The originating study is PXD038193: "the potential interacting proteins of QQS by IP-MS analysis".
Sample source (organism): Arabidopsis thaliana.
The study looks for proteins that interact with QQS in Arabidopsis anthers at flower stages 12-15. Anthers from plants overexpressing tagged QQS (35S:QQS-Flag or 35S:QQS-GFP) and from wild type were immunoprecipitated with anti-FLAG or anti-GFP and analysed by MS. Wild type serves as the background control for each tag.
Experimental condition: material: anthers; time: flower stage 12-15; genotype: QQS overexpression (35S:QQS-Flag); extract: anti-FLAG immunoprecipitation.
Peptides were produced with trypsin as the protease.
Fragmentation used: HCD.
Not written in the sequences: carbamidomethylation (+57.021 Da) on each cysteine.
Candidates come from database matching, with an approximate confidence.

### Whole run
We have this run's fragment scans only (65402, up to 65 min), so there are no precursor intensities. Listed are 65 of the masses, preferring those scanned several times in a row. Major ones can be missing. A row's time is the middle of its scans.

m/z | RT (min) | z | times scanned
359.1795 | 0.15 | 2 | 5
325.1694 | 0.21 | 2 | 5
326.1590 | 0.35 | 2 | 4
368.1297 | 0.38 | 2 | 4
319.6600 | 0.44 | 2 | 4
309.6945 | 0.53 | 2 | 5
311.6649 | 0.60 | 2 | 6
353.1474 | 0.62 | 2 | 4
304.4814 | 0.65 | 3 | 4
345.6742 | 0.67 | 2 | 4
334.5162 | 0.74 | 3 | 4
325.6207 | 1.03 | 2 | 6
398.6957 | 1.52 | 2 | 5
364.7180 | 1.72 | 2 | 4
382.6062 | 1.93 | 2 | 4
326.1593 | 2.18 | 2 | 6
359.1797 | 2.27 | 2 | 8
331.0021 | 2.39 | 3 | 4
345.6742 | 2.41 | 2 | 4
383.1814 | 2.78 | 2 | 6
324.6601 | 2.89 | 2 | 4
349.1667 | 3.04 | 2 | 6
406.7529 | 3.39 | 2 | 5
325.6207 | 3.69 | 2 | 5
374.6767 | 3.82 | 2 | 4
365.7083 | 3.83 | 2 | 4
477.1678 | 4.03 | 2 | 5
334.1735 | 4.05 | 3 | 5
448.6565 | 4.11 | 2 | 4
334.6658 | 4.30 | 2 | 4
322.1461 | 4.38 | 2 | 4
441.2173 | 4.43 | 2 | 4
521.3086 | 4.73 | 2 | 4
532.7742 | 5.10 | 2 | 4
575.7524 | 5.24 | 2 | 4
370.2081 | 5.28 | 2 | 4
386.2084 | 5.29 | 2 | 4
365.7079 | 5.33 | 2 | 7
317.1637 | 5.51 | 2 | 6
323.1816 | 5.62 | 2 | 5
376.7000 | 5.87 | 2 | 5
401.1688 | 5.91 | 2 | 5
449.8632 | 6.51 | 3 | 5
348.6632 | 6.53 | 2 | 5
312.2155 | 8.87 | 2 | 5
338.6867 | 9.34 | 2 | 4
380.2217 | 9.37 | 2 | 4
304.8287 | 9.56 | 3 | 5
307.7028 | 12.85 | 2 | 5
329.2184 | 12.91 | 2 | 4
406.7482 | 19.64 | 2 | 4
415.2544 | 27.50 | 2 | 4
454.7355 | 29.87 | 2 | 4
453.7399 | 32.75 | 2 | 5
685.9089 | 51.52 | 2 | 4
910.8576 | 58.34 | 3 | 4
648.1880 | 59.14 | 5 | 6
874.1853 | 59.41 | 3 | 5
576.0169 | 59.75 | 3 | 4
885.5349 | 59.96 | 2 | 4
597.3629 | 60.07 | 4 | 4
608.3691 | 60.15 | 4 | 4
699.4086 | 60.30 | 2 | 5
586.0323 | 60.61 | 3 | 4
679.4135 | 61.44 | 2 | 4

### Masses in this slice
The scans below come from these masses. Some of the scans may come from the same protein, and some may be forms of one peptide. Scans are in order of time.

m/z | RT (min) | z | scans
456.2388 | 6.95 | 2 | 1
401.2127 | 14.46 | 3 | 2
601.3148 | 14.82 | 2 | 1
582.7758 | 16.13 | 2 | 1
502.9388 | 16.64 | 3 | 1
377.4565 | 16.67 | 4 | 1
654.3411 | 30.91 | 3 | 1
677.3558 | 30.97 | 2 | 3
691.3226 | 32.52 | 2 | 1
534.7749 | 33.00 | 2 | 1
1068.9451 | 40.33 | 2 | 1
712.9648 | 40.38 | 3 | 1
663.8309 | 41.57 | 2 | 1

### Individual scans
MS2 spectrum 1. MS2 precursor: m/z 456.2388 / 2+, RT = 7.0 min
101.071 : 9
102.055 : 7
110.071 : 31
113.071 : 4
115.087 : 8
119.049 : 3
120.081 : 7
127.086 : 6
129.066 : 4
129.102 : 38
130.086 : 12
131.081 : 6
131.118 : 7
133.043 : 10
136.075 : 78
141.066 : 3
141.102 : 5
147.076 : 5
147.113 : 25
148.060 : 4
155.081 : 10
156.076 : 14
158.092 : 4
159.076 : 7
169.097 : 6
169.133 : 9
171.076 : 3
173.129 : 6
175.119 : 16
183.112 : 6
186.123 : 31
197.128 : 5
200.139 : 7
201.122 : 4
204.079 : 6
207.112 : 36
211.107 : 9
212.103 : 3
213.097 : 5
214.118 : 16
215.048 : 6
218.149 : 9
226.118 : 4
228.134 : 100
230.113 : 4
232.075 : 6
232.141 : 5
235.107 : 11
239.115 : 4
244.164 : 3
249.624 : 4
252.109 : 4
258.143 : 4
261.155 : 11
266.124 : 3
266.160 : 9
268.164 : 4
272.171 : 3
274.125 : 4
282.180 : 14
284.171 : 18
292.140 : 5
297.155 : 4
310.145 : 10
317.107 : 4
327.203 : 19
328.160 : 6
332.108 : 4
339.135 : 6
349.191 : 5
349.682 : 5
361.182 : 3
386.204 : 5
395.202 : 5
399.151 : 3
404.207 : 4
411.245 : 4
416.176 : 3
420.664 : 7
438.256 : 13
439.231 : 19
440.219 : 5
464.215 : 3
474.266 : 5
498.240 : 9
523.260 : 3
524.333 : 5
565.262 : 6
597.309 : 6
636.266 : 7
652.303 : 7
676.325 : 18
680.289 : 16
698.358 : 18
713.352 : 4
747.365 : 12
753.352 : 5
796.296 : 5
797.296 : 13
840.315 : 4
Possible identities: {"NVTVHEGR": "good, 90%"}
Protein: a variant or close relative of Ubiquitin-conjugating enzyme E2 variant 1C (UEV1C, Q9SJ44)
Annotation: 175.119 y(1) +R, 232.141 y(2) +G, 361.182 y(3) +E, 498.240 y(4) +H, 249.624 y(4)²⁺, 597.309 y(5) +V, 698.358 y(6) +T, 349.682 y(6)²⁺, 214.118 b(2) +NV, 158.092 y(1)-NH3, 297.155 b(3)-H2O, 186.123 a(2), 102.055 E immonium, 110.071 H immonium

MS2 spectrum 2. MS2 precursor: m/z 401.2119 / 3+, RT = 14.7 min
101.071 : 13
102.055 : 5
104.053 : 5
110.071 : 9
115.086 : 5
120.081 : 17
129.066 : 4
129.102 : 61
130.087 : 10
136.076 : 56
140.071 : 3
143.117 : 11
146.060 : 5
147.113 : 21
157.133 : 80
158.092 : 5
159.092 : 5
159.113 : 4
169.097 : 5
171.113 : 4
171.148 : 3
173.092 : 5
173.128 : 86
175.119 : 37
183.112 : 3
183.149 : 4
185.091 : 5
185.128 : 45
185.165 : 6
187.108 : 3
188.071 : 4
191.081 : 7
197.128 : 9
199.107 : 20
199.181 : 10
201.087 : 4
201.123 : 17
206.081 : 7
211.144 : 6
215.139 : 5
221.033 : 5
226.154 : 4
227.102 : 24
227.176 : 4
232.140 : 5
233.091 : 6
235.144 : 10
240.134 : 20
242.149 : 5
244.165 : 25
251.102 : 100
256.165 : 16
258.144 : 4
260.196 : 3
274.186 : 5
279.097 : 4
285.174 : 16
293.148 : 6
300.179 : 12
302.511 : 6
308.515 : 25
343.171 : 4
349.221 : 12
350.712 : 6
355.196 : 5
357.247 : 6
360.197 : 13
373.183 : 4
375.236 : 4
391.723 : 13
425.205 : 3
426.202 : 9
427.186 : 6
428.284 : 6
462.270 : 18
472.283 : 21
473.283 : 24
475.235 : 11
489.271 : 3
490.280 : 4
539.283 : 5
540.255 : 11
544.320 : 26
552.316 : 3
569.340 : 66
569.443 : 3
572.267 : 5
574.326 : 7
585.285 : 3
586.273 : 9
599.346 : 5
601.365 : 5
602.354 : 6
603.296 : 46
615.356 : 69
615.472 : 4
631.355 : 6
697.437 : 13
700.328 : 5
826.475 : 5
Possible identities: {"DYPEKPPTVR": "firm, 99%"}
Protein: Ubiquitin-conjugating enzyme E2 variant 1C (UEV1C, Q9SJ44) (or a close relative)
Annotation: 175.119 y(1) +R, 274.186 y(2) +V, 375.236 y(3) +T, 472.283 y(4) +P, 569.340 y(5) +P, 285.174 y(5)²⁺, 697.437 y(6) +K, 349.221 y(6)²⁺, 826.475 y(7) +E, 462.270 y(8)²⁺ +P, 308.515 y(8)³⁺, 279.097 b(2) +DY, 158.092 y(1)-NH3, 552.316 y(5)-NH3, 251.102 a(2), 355.196 internal-PEK, 102.055 E immonium, 136.076 Y immonium

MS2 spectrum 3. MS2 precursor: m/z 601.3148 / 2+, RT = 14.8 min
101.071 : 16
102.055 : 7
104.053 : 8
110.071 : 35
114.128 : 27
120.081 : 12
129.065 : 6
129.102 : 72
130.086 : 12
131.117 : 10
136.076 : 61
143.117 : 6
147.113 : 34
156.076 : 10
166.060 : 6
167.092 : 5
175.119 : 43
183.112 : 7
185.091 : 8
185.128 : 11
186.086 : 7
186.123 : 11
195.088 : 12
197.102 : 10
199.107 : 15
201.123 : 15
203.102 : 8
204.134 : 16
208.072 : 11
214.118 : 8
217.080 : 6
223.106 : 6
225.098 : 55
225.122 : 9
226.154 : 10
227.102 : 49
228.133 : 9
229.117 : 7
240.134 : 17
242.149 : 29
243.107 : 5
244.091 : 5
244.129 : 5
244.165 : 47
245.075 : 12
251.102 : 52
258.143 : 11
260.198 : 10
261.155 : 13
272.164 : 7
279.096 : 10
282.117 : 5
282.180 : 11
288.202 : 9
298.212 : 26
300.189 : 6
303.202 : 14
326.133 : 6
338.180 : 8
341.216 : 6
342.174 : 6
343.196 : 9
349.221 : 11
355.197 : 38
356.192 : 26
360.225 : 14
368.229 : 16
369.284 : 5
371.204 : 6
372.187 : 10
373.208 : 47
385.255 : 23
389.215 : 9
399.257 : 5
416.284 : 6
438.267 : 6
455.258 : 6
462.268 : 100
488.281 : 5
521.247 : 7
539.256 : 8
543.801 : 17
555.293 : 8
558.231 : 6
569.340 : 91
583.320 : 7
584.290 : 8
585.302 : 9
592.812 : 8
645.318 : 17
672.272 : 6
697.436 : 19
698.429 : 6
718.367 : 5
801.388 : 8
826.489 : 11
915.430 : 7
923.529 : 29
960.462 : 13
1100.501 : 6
Same neutral mass as scan 2, in a different charge state and at about the same time. Recurring here: scan 2's b(2), y(1), y(5), y(6), y(6)²⁺ and y(8)²⁺.
Possible identities: {"DYPEKPPTVR": "firm, 98%"}
Protein: Ubiquitin-conjugating enzyme E2 variant 1C (UEV1C, Q9SJ44) (or a close relative)
Annotation: 175.119 y(1) +R, 569.340 y(5), 697.436 y(6) +K, 349.221 y(6)²⁺, 923.529 y(8) +PE, 462.268 y(8)²⁺, 543.801 y(9)²⁺ +Y, 279.096 b(2) +DY, 455.258 y(4)-NH3, 251.102 a(2), 355.197 internal-PEK, 102.055 E immonium, 136.076 Y immonium

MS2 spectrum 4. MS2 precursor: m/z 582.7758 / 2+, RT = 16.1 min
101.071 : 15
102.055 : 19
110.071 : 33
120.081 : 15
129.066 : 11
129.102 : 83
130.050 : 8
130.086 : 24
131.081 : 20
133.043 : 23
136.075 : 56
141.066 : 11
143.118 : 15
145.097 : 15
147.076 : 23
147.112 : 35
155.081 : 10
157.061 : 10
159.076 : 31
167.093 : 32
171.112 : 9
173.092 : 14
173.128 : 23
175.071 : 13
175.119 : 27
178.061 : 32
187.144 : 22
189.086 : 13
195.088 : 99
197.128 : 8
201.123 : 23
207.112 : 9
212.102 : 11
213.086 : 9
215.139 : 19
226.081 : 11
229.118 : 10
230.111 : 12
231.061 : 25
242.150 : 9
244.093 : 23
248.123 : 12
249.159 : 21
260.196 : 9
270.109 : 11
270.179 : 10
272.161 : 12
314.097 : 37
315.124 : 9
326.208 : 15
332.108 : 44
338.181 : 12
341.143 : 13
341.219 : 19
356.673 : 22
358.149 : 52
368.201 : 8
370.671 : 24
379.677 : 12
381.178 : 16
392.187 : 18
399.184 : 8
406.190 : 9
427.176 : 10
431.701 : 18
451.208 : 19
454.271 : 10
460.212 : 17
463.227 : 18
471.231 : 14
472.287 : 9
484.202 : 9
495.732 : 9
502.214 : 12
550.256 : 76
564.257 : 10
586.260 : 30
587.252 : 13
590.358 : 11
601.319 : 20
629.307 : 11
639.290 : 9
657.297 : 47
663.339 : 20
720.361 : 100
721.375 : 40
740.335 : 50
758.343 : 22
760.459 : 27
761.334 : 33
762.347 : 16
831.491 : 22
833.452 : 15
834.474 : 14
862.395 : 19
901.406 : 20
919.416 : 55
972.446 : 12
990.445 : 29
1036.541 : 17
Possible identities: {"DDTLGISSSGGR": "firm, 99%"}
Protein: Dem-like protein (At4g33400, Q9SZB7)
Annotation: 175.119 y(1) +R, 463.227 y(5), 550.256 y(6) +S, 663.339 y(7) +I, 720.361 y(8) +G, 833.452 y(9) +L, 231.061 b(2) +DD, 332.108 b(3) +T, 502.214 b(5) +LG, 990.445 b(11), 314.097 b(3)-H2O, 427.176 b(4)-H2O, 484.202 b(5)-H2O

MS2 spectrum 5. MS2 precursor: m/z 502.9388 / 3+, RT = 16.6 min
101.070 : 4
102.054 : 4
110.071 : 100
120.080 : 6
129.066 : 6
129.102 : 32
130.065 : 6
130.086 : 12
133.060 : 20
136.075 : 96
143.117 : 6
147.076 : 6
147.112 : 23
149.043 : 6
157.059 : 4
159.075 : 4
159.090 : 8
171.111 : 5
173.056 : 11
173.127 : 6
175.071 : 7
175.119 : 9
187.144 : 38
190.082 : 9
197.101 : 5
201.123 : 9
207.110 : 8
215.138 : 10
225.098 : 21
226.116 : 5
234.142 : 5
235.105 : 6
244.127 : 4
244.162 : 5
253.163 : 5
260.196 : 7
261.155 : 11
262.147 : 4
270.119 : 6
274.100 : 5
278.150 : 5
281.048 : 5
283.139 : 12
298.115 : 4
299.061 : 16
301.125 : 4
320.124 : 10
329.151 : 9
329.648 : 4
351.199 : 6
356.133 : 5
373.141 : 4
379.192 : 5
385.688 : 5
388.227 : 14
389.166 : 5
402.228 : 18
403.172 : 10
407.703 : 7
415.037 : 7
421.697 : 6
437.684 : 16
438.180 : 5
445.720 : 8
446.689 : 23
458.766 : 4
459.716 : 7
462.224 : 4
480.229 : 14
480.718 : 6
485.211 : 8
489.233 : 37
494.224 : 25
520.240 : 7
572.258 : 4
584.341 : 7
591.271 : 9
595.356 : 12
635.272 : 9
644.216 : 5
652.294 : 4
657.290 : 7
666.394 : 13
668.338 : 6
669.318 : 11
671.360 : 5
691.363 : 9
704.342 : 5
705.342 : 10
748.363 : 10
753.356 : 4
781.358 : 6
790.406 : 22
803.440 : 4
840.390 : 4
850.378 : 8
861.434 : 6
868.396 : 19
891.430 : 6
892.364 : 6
Possible identities: {"LRPLDAHLAGSDNK": "firm, 99%"}
Protein: Dem-like protein (At4g33400, Q9SZB7)
Annotation: 147.112 y(1) +K, 261.155 y(2) +N, 520.240 y(5) +GSD, 591.271 y(6) +A, 595.356 b(5), 666.394 b(6) +A, 803.440 b(7) +H, 402.228 b(7)²⁺, 458.766 b(8)²⁺ +L, 129.102 y(1)-H2O, 130.086 y(1)-NH3, 244.127 y(2)-NH3, 253.163 b(2)-NH3, 175.119 b(3)-H2O²⁺, 110.071 H immonium

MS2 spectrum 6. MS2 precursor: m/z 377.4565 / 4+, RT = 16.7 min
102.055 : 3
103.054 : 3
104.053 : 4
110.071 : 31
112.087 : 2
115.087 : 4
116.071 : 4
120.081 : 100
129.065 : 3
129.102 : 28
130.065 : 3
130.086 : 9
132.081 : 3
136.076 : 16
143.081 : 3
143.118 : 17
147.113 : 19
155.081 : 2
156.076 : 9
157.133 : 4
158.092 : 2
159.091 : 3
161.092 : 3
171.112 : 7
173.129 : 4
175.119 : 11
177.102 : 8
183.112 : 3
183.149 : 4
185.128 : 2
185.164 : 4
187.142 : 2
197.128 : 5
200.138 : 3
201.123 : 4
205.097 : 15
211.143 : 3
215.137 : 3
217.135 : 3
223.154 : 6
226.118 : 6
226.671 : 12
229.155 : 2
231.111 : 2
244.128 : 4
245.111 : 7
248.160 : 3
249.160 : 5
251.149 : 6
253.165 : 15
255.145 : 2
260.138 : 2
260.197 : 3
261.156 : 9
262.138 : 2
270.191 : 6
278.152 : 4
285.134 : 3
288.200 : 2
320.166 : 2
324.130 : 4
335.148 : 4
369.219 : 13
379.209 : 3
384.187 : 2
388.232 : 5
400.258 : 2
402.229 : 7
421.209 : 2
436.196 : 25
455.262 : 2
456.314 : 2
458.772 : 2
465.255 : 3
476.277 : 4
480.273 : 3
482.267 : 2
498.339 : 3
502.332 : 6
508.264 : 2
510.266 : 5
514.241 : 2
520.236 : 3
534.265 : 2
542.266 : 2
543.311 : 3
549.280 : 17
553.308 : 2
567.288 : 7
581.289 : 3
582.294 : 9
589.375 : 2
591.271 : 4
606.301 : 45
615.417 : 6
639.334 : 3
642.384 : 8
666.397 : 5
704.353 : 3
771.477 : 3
Same neutral mass as scan 5, in a different charge state and at about the same time. Shared peaks include scan 5's b(6), b(7)²⁺, b(8)²⁺, y(1), y(2), y(5) and y(6).
Possible identities: {"LRPLDAHLAGSDNK": "firm, 99%"}
Protein: Dem-like protein (At4g33400, Q9SZB7)
Annotation: 147.113 y(1) +K, 261.156 y(2) +N, 520.236 y(5) +GSD, 591.271 y(6) +A, 704.353 y(7) +L, 421.209 y(8)²⁺ +H, 514.241 y(10)²⁺ +DA, 270.191 b(2) +LR, 666.397 b(6), 402.229 b(7)²⁺ +H, 458.772 b(8)²⁺ +L, 129.102 y(1)-H2O, 130.086 y(1)-NH3, 244.128 y(2)-NH3, 253.165 b(2)-NH3, 175.119 b(3)-H2O²⁺, 110.071 H immonium, 112.087 R-NH3 immonium

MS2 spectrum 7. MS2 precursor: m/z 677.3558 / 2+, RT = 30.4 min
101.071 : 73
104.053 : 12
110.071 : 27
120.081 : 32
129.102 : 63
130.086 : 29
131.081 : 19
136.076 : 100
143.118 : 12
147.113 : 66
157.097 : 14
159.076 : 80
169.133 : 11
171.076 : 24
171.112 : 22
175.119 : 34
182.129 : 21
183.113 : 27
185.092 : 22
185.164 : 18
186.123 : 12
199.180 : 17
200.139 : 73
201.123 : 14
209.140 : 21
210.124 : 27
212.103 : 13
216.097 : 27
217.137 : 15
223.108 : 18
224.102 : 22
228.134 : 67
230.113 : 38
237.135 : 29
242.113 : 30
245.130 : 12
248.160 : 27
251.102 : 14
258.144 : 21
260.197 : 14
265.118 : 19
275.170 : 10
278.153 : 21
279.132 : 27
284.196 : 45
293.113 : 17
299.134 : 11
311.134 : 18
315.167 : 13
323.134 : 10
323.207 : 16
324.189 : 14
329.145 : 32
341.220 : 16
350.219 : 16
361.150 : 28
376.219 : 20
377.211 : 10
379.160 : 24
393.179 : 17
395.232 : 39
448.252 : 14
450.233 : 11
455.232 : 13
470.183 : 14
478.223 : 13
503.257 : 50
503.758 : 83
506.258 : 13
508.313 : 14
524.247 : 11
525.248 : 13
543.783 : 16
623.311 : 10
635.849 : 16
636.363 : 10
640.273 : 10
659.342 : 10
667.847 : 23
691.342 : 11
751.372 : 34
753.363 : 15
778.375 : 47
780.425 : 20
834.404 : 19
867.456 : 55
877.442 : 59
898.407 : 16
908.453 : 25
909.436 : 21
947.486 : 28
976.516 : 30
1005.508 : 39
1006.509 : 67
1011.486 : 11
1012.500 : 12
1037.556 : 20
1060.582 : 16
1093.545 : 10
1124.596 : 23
Possible identities: {"TGASGLSGSFLTQK": "firm, 99%"}
Protein: Uncharacterized protein (C24_LOCUS7997, A0A5S9WZ03)
Annotation: 147.113 y(1) +K, 275.170 y(2) +Q, 376.219 y(3) +T, 780.425 y(7), 867.456 y(8) +S, 1037.556 y(10) +GL, 1124.596 y(11) +S, 159.076 b(2) +TG, 230.113 b(3) +A, 129.102 y(1)-H2O, 130.086 y(1)-NH3, 258.144 y(2)-NH3, 212.103 b(3)-H2O, 299.134 b(4)-H2O, 131.081 a(2), 101.071 Q immonium, 120.081 F immonium
Likely co-fragmented peptide: YSQVVSNALDMK, 2+, precursor 677.84. Ions: 251.102 b(2), 278.153 y(2), 379.160 b(3), 393.179 y(3), 691.342 y(6), 778.375 b(7), 877.442 y(8), 976.516 y(9)

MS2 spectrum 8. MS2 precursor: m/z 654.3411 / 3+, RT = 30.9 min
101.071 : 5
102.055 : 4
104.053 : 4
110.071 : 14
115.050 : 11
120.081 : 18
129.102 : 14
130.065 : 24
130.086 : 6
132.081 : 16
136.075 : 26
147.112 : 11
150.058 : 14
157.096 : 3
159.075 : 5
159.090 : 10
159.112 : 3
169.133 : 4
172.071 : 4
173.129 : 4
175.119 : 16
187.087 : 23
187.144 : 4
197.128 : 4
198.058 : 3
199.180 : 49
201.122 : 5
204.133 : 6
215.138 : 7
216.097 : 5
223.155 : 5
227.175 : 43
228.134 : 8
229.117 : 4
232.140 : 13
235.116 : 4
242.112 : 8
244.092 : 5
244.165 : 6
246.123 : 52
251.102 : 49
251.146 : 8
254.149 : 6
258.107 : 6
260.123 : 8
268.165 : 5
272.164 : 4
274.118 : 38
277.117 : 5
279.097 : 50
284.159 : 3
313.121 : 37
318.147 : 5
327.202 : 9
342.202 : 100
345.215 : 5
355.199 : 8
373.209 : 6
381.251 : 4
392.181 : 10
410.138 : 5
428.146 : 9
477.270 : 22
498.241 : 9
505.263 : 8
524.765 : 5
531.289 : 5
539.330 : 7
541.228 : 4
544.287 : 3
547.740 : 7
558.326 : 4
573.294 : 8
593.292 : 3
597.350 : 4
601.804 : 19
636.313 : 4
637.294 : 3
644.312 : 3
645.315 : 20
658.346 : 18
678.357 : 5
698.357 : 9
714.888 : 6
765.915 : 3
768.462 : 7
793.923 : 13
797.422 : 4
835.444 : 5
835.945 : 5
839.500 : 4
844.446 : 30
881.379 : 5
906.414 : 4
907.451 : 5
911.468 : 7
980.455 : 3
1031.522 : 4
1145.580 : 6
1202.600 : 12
Compared with scan 1, the neutral mass is about 1049.54 Da heavier. Recurring here: scan 1's y(1), y(2), y(4) and y(6).
Possible identities: {"SWTGTIIGPHNVTVHEGR": "firm, 99%"}
Protein: a variant or close relative of Ubiquitin-conjugating enzyme E2 variant 1C (UEV1C, Q9SJ44)
Annotation: 175.119 y(1) +R, 232.140 y(2) +G, 498.241 y(4) +HE, 698.357 y(6) +TV, 797.422 y(7) +V, 911.468 y(8) +N, 524.765 y(9)²⁺ +H, 1145.580 y(10) +P, 573.294 y(10)²⁺, 1202.600 y(11) +G, 601.804 y(11)²⁺, 658.346 y(12)²⁺ +I, 714.888 y(13)²⁺ +I, 793.923 y(15)²⁺ +GT, 844.446 y(16)²⁺ +T, 274.118 b(2) +SW, 593.292 y(11)-NH3²⁺, 835.444 y(16)-H2O²⁺, 246.123 a(2), 242.112 internal-TGT-H2O, 260.123 internal-TGT, 373.209 internal-TGTI, 381.251 internal-IIGP, 102.055 E immonium, 110.071 H immonium, 159.090 W immonium, 835.945 y(16)-H2O²⁺ iso1
Likely co-fragmented peptide: IPGTVAPLPGSVAK, 2+, precursor 653.89. Ions: 147.112 y(1), 268.165 b(3), 558.326 y(6), 768.462 y(8), 839.500 y(9)

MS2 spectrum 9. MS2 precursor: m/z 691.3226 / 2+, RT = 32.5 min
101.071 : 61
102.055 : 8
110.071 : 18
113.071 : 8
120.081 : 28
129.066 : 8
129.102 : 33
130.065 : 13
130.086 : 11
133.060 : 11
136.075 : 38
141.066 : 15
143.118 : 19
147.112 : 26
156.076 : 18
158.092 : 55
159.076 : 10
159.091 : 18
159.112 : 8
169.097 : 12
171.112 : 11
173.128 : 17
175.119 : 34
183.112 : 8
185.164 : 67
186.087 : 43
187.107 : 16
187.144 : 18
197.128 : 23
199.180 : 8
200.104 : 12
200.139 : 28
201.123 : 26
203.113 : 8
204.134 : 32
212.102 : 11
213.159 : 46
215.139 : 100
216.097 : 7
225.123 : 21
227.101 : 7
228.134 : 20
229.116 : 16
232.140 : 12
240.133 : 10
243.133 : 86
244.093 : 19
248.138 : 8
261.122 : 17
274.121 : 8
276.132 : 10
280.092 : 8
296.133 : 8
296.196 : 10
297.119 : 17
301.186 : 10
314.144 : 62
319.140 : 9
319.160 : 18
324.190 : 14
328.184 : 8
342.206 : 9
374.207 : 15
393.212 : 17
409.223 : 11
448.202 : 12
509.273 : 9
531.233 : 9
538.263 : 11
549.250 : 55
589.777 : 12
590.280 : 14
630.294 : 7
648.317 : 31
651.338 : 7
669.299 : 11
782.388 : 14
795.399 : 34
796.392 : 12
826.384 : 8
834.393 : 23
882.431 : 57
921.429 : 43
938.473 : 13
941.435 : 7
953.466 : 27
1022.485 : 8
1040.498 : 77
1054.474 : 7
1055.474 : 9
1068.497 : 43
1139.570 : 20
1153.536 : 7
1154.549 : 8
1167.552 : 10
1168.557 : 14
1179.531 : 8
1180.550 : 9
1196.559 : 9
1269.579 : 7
Possible identities: {"NAQFSWVTEDGK": "firm, 99%"}
Protein: Dem-like protein (At4g33400, Q9SZB7)
Annotation: 147.112 y(1) +K, 204.134 y(2) +G, 319.160 y(3) +D, 448.202 y(4) +E, 549.250 y(5) +T, 648.317 y(6) +V, 834.393 y(7) +W, 921.429 y(8) +S, 1068.497 y(9) +F, 1196.559 y(10) +Q, 186.087 b(2) +NA, 314.144 b(3) +Q, 129.102 y(1)-H2O, 130.086 y(1)-NH3, 187.107 y(2)-NH3, 1179.531 y(10)-NH3, 589.777 y(10)-H2O²⁺, 296.133 b(3)-H2O, 297.119 b(3)-NH3, 158.092 a(2), 101.071 Q immonium, 102.055 E immonium, 120.081 F immonium, 159.091 W immonium, 590.280 y(10)-H2O²⁺ iso1
Likely co-fragmented peptide: ELVSASGSIESFR, 2+, precursor 691.35. Ions: 175.119 y(1), 243.133 b(2), 538.263 y(4), 795.399 y(7), 882.431 y(8), 953.466 y(9), 1040.498 y(10), 1139.570 y(11)

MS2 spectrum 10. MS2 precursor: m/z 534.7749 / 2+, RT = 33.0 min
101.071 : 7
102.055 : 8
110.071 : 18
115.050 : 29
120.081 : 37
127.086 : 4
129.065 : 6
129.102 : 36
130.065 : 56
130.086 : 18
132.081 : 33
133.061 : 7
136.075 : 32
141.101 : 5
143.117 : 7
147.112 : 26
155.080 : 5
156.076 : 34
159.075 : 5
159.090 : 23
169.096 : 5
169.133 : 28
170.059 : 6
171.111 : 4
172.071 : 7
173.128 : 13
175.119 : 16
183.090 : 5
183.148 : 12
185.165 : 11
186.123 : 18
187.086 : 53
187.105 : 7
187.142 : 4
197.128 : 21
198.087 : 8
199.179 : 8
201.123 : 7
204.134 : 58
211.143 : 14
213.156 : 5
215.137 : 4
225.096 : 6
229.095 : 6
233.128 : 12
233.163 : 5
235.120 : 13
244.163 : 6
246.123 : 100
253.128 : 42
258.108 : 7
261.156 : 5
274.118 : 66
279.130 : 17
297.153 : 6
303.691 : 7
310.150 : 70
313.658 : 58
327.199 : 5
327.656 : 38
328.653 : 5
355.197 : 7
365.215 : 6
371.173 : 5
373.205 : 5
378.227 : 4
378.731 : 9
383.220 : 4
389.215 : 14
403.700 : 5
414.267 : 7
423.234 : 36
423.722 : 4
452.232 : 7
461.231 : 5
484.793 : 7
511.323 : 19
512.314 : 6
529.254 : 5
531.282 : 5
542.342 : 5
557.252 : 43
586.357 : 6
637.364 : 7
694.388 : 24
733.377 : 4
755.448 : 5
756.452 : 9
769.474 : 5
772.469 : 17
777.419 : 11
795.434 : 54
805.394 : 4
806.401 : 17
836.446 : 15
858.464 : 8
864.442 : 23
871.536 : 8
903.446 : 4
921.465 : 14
Possible identities: {"SWTGTIIGPH": "good, 95%"}
Protein: Ubiquitin-conjugating enzyme E2 variant 1C (UEV1C, Q9SJ44) (or a close relative)
Annotation: 156.076 y(1) +H, 253.128 y(2) +P, 310.150 y(3) +G, 423.234 y(4) +I, 637.364 y(6) +TI, 694.388 y(7) +G, 795.434 y(8) +T, 274.118 b(2) +SW, 235.120 y(2)-H2O, 777.419 y(8)-H2O, 389.215 y(8)-H2O²⁺, 246.123 a(2), 373.205 internal-TGTI, 110.071 H immonium, 159.090 W immonium

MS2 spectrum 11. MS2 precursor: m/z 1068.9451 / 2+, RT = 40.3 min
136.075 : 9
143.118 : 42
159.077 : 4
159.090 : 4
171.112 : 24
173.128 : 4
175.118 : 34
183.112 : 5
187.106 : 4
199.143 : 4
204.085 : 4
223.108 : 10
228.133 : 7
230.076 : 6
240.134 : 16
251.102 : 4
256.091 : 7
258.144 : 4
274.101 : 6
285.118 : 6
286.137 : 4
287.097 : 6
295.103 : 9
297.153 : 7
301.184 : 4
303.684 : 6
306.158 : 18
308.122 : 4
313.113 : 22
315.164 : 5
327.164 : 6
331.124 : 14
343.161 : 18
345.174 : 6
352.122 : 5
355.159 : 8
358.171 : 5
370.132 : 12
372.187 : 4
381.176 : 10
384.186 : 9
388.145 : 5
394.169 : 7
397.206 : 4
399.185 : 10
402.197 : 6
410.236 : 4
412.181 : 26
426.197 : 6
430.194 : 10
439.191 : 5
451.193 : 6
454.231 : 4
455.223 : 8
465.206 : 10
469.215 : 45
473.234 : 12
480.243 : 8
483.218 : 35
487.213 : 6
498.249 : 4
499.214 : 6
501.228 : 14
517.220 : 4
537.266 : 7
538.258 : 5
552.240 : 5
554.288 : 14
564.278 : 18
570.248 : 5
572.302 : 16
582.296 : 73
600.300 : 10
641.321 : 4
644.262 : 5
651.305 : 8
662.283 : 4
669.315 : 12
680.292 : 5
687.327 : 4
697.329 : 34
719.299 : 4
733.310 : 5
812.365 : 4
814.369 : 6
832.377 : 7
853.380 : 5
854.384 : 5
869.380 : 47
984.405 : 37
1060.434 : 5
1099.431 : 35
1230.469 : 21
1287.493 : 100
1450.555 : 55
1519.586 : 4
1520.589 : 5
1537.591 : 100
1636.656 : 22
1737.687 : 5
Possible identities: {"GIGDGTVSYGMDDGDDIYMR": "firm, 99%"}
Protein: Ubiquitin-conjugating enzyme E2 variant 1C (UEV1C, Q9SJ44) (or a close relative)
Annotation: 175.118 y(1) +R, 306.158 y(2) +M, 469.215 y(3) +Y, 582.296 y(4) +I, 697.329 y(5) +D, 812.365 y(6) +D, 869.380 y(7) +G, 984.405 y(8) +D, 1099.431 y(9) +D, 1230.469 y(10) +M, 1287.493 y(11) +G, 1450.555 y(12) +Y, 1537.591 y(13) +S, 1636.656 y(14) +V, 1737.687 y(15) +T, 171.112 b(2) +GI, 228.133 b(3) +G, 343.161 b(4) +D, 501.228 b(6) +GT, 600.300 b(7) +V, 687.327 b(8) +S, 1519.586 y(13)-H2O, 483.218 b(6)-H2O, 669.315 b(8)-H2O, 832.377 b(9)-H2O, 143.118 a(2), 315.164 a(4), 473.234 a(6), 572.302 a(7), 1060.434 prec-NH3²⁺, 159.077 internal-GT, 187.106 internal-VS, 223.108 internal-SY-CO, 230.076 internal-GDG, 240.134 internal-GTV-H2O, 251.102 internal-SY, 256.091 internal-DGT-H2O, 258.144 internal-GTV, 274.101 internal-DGT, 286.137 internal-IGD, 308.122 internal-SYG, 331.124 internal-GDGT, 345.174 internal-GTVS, 136.075 Y immonium, 1520.589 y(13)-H2O iso1

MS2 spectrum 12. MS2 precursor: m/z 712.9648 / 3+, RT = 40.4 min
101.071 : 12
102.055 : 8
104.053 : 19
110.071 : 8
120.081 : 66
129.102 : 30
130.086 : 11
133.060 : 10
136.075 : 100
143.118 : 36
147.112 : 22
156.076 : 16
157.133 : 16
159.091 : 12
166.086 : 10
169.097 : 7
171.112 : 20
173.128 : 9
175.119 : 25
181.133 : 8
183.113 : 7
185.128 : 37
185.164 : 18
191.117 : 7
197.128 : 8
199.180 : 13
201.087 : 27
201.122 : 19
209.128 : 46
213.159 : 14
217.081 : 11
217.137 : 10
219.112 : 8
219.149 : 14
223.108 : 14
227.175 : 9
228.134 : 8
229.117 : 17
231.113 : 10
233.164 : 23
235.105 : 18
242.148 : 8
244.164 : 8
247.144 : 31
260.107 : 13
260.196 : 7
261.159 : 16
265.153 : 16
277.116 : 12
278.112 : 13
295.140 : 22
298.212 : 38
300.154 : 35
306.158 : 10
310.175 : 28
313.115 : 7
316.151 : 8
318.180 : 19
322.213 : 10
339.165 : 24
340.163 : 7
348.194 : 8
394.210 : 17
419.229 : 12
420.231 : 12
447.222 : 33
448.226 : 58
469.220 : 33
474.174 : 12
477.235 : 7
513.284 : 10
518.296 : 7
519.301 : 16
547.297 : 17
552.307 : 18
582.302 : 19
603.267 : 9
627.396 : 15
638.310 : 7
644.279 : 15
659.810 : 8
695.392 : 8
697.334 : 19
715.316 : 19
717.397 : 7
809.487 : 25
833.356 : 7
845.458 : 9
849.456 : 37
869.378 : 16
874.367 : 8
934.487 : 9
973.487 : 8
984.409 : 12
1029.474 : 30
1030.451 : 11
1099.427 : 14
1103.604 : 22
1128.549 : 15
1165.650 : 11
Same neutral mass as scan 11, at another charge and at about the same time. Shared peaks include that scan's y(1), y(2), y(3), y(4), y(5), y(7), y(8) and y(9).
Possible identities: {"GIGDGTVSYGMDDGDDIYMR": "firm, 99%"}
Protein: Ubiquitin-conjugating enzyme E2 variant 1C (UEV1C, Q9SJ44) (or a close relative)
Annotation: 175.119 y(1) +R, 306.158 y(2) +M, 469.220 y(3) +Y, 582.302 y(4) +I, 697.334 y(5) +D, 869.378 y(7) +GD, 984.409 y(8) +D, 1099.427 y(9) +D, 171.112 b(2) +GI, 228.134 b(3) +G, 340.163 y(5)-H2O²⁺, 143.118 a(2), 104.053 M immonium, 136.075 Y immonium

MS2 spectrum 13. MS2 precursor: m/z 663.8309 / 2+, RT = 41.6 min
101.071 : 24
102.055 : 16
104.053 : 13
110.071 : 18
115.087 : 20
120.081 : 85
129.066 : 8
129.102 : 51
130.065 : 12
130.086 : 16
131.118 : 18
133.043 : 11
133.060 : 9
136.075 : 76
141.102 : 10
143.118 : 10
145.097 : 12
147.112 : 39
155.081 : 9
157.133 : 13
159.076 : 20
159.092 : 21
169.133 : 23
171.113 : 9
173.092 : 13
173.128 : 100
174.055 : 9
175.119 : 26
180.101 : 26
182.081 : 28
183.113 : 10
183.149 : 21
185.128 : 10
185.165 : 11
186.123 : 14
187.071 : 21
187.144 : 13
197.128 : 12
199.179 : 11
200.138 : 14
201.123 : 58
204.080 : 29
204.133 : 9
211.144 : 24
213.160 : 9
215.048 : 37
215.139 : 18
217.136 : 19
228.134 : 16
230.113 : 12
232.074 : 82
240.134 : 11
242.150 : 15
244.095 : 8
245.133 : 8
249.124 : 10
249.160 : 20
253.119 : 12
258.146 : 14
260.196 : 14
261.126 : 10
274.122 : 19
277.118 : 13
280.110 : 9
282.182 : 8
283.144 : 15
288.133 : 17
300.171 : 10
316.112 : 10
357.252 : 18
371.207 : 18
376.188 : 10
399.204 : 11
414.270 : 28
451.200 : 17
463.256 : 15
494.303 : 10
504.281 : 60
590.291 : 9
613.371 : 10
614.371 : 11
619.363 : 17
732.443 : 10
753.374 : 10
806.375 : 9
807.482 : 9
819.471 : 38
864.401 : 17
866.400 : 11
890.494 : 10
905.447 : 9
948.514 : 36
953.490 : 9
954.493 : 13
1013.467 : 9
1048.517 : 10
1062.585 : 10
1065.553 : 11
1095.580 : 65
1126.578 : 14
Possible identities: {"ACFESLRPLAY": "firm, 99%"}
Protein: Uncharacterized protein (C24_LOCUS7997, A0A5S9WZ03)
Annotation: 182.081 y(1) +Y, 253.119 y(2) +A, 463.256 y(4) +PL, 619.363 y(5) +R, 732.443 y(6) +L, 819.471 y(7) +S, 948.514 y(8) +E, 1095.580 y(9) +F, 232.074 b(2) +AC, 864.401 b(7), 204.080 a(2), 282.182 internal-PLA, 102.055 E immonium, 120.081 F immonium, 133.043 C(cam) immonium, 136.075 Y immonium

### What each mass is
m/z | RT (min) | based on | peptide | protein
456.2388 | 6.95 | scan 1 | NVTVHEGR | a variant or close relative of UEV1C
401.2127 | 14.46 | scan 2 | DYPEKPPTVR | UEV1C (or a close relative)
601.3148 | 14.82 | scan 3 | DYPEKPPTVR | UEV1C (or a close relative)
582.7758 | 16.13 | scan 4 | DDTLGISSSGGR | Dem-like protein (Q9SZB7)
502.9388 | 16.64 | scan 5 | LRPLDAHLAGSDNK | Dem-like protein (Q9SZB7)
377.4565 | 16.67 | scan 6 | LRPLDAHLAGSDNK | Dem-like protein (Q9SZB7)
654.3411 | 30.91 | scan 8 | SWTGTIIGPHNVTVHEGR | a variant or close relative of UEV1C
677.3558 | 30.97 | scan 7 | TGASGLSGSFLTQK | Uncharacterized protein (A0A5S9WZ03)
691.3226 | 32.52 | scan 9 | NAQFSWVTEDGK | Dem-like protein (Q9SZB7)
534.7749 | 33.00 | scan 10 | SWTGTIIGPH | UEV1C (or a close relative)
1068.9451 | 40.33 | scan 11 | GIGDGTVSYGMDDGDDIYMR | UEV1C (or a close relative)
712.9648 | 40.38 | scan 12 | GIGDGTVSYGMDDGDDIYMR | UEV1C (or a close relative)
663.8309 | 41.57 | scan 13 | ACFESLRPLAY | Uncharacterized protein (A0A5S9WZ03)

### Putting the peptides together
- Scans 1, 2, 3, 8, 10, 11 and 12: 5 peptides of Ubiquitin-conjugating enzyme E2 variant 1C (UEV1C, Q9SJ44) or of its close relatives.
- Scans 4, 5, 6 and 9: 3 peptides of Dem-like protein (At4g33400, Q9SZB7). These scans cover residues 41-52, 531-544 and 547-558 of its 645 residues.
- Scans 7 and 13: 2 peptides of Uncharacterized protein (C24_LOCUS7997, A0A5S9WZ03). These scans cover residues 337-347 and 2374-2387 of its 3858 residues.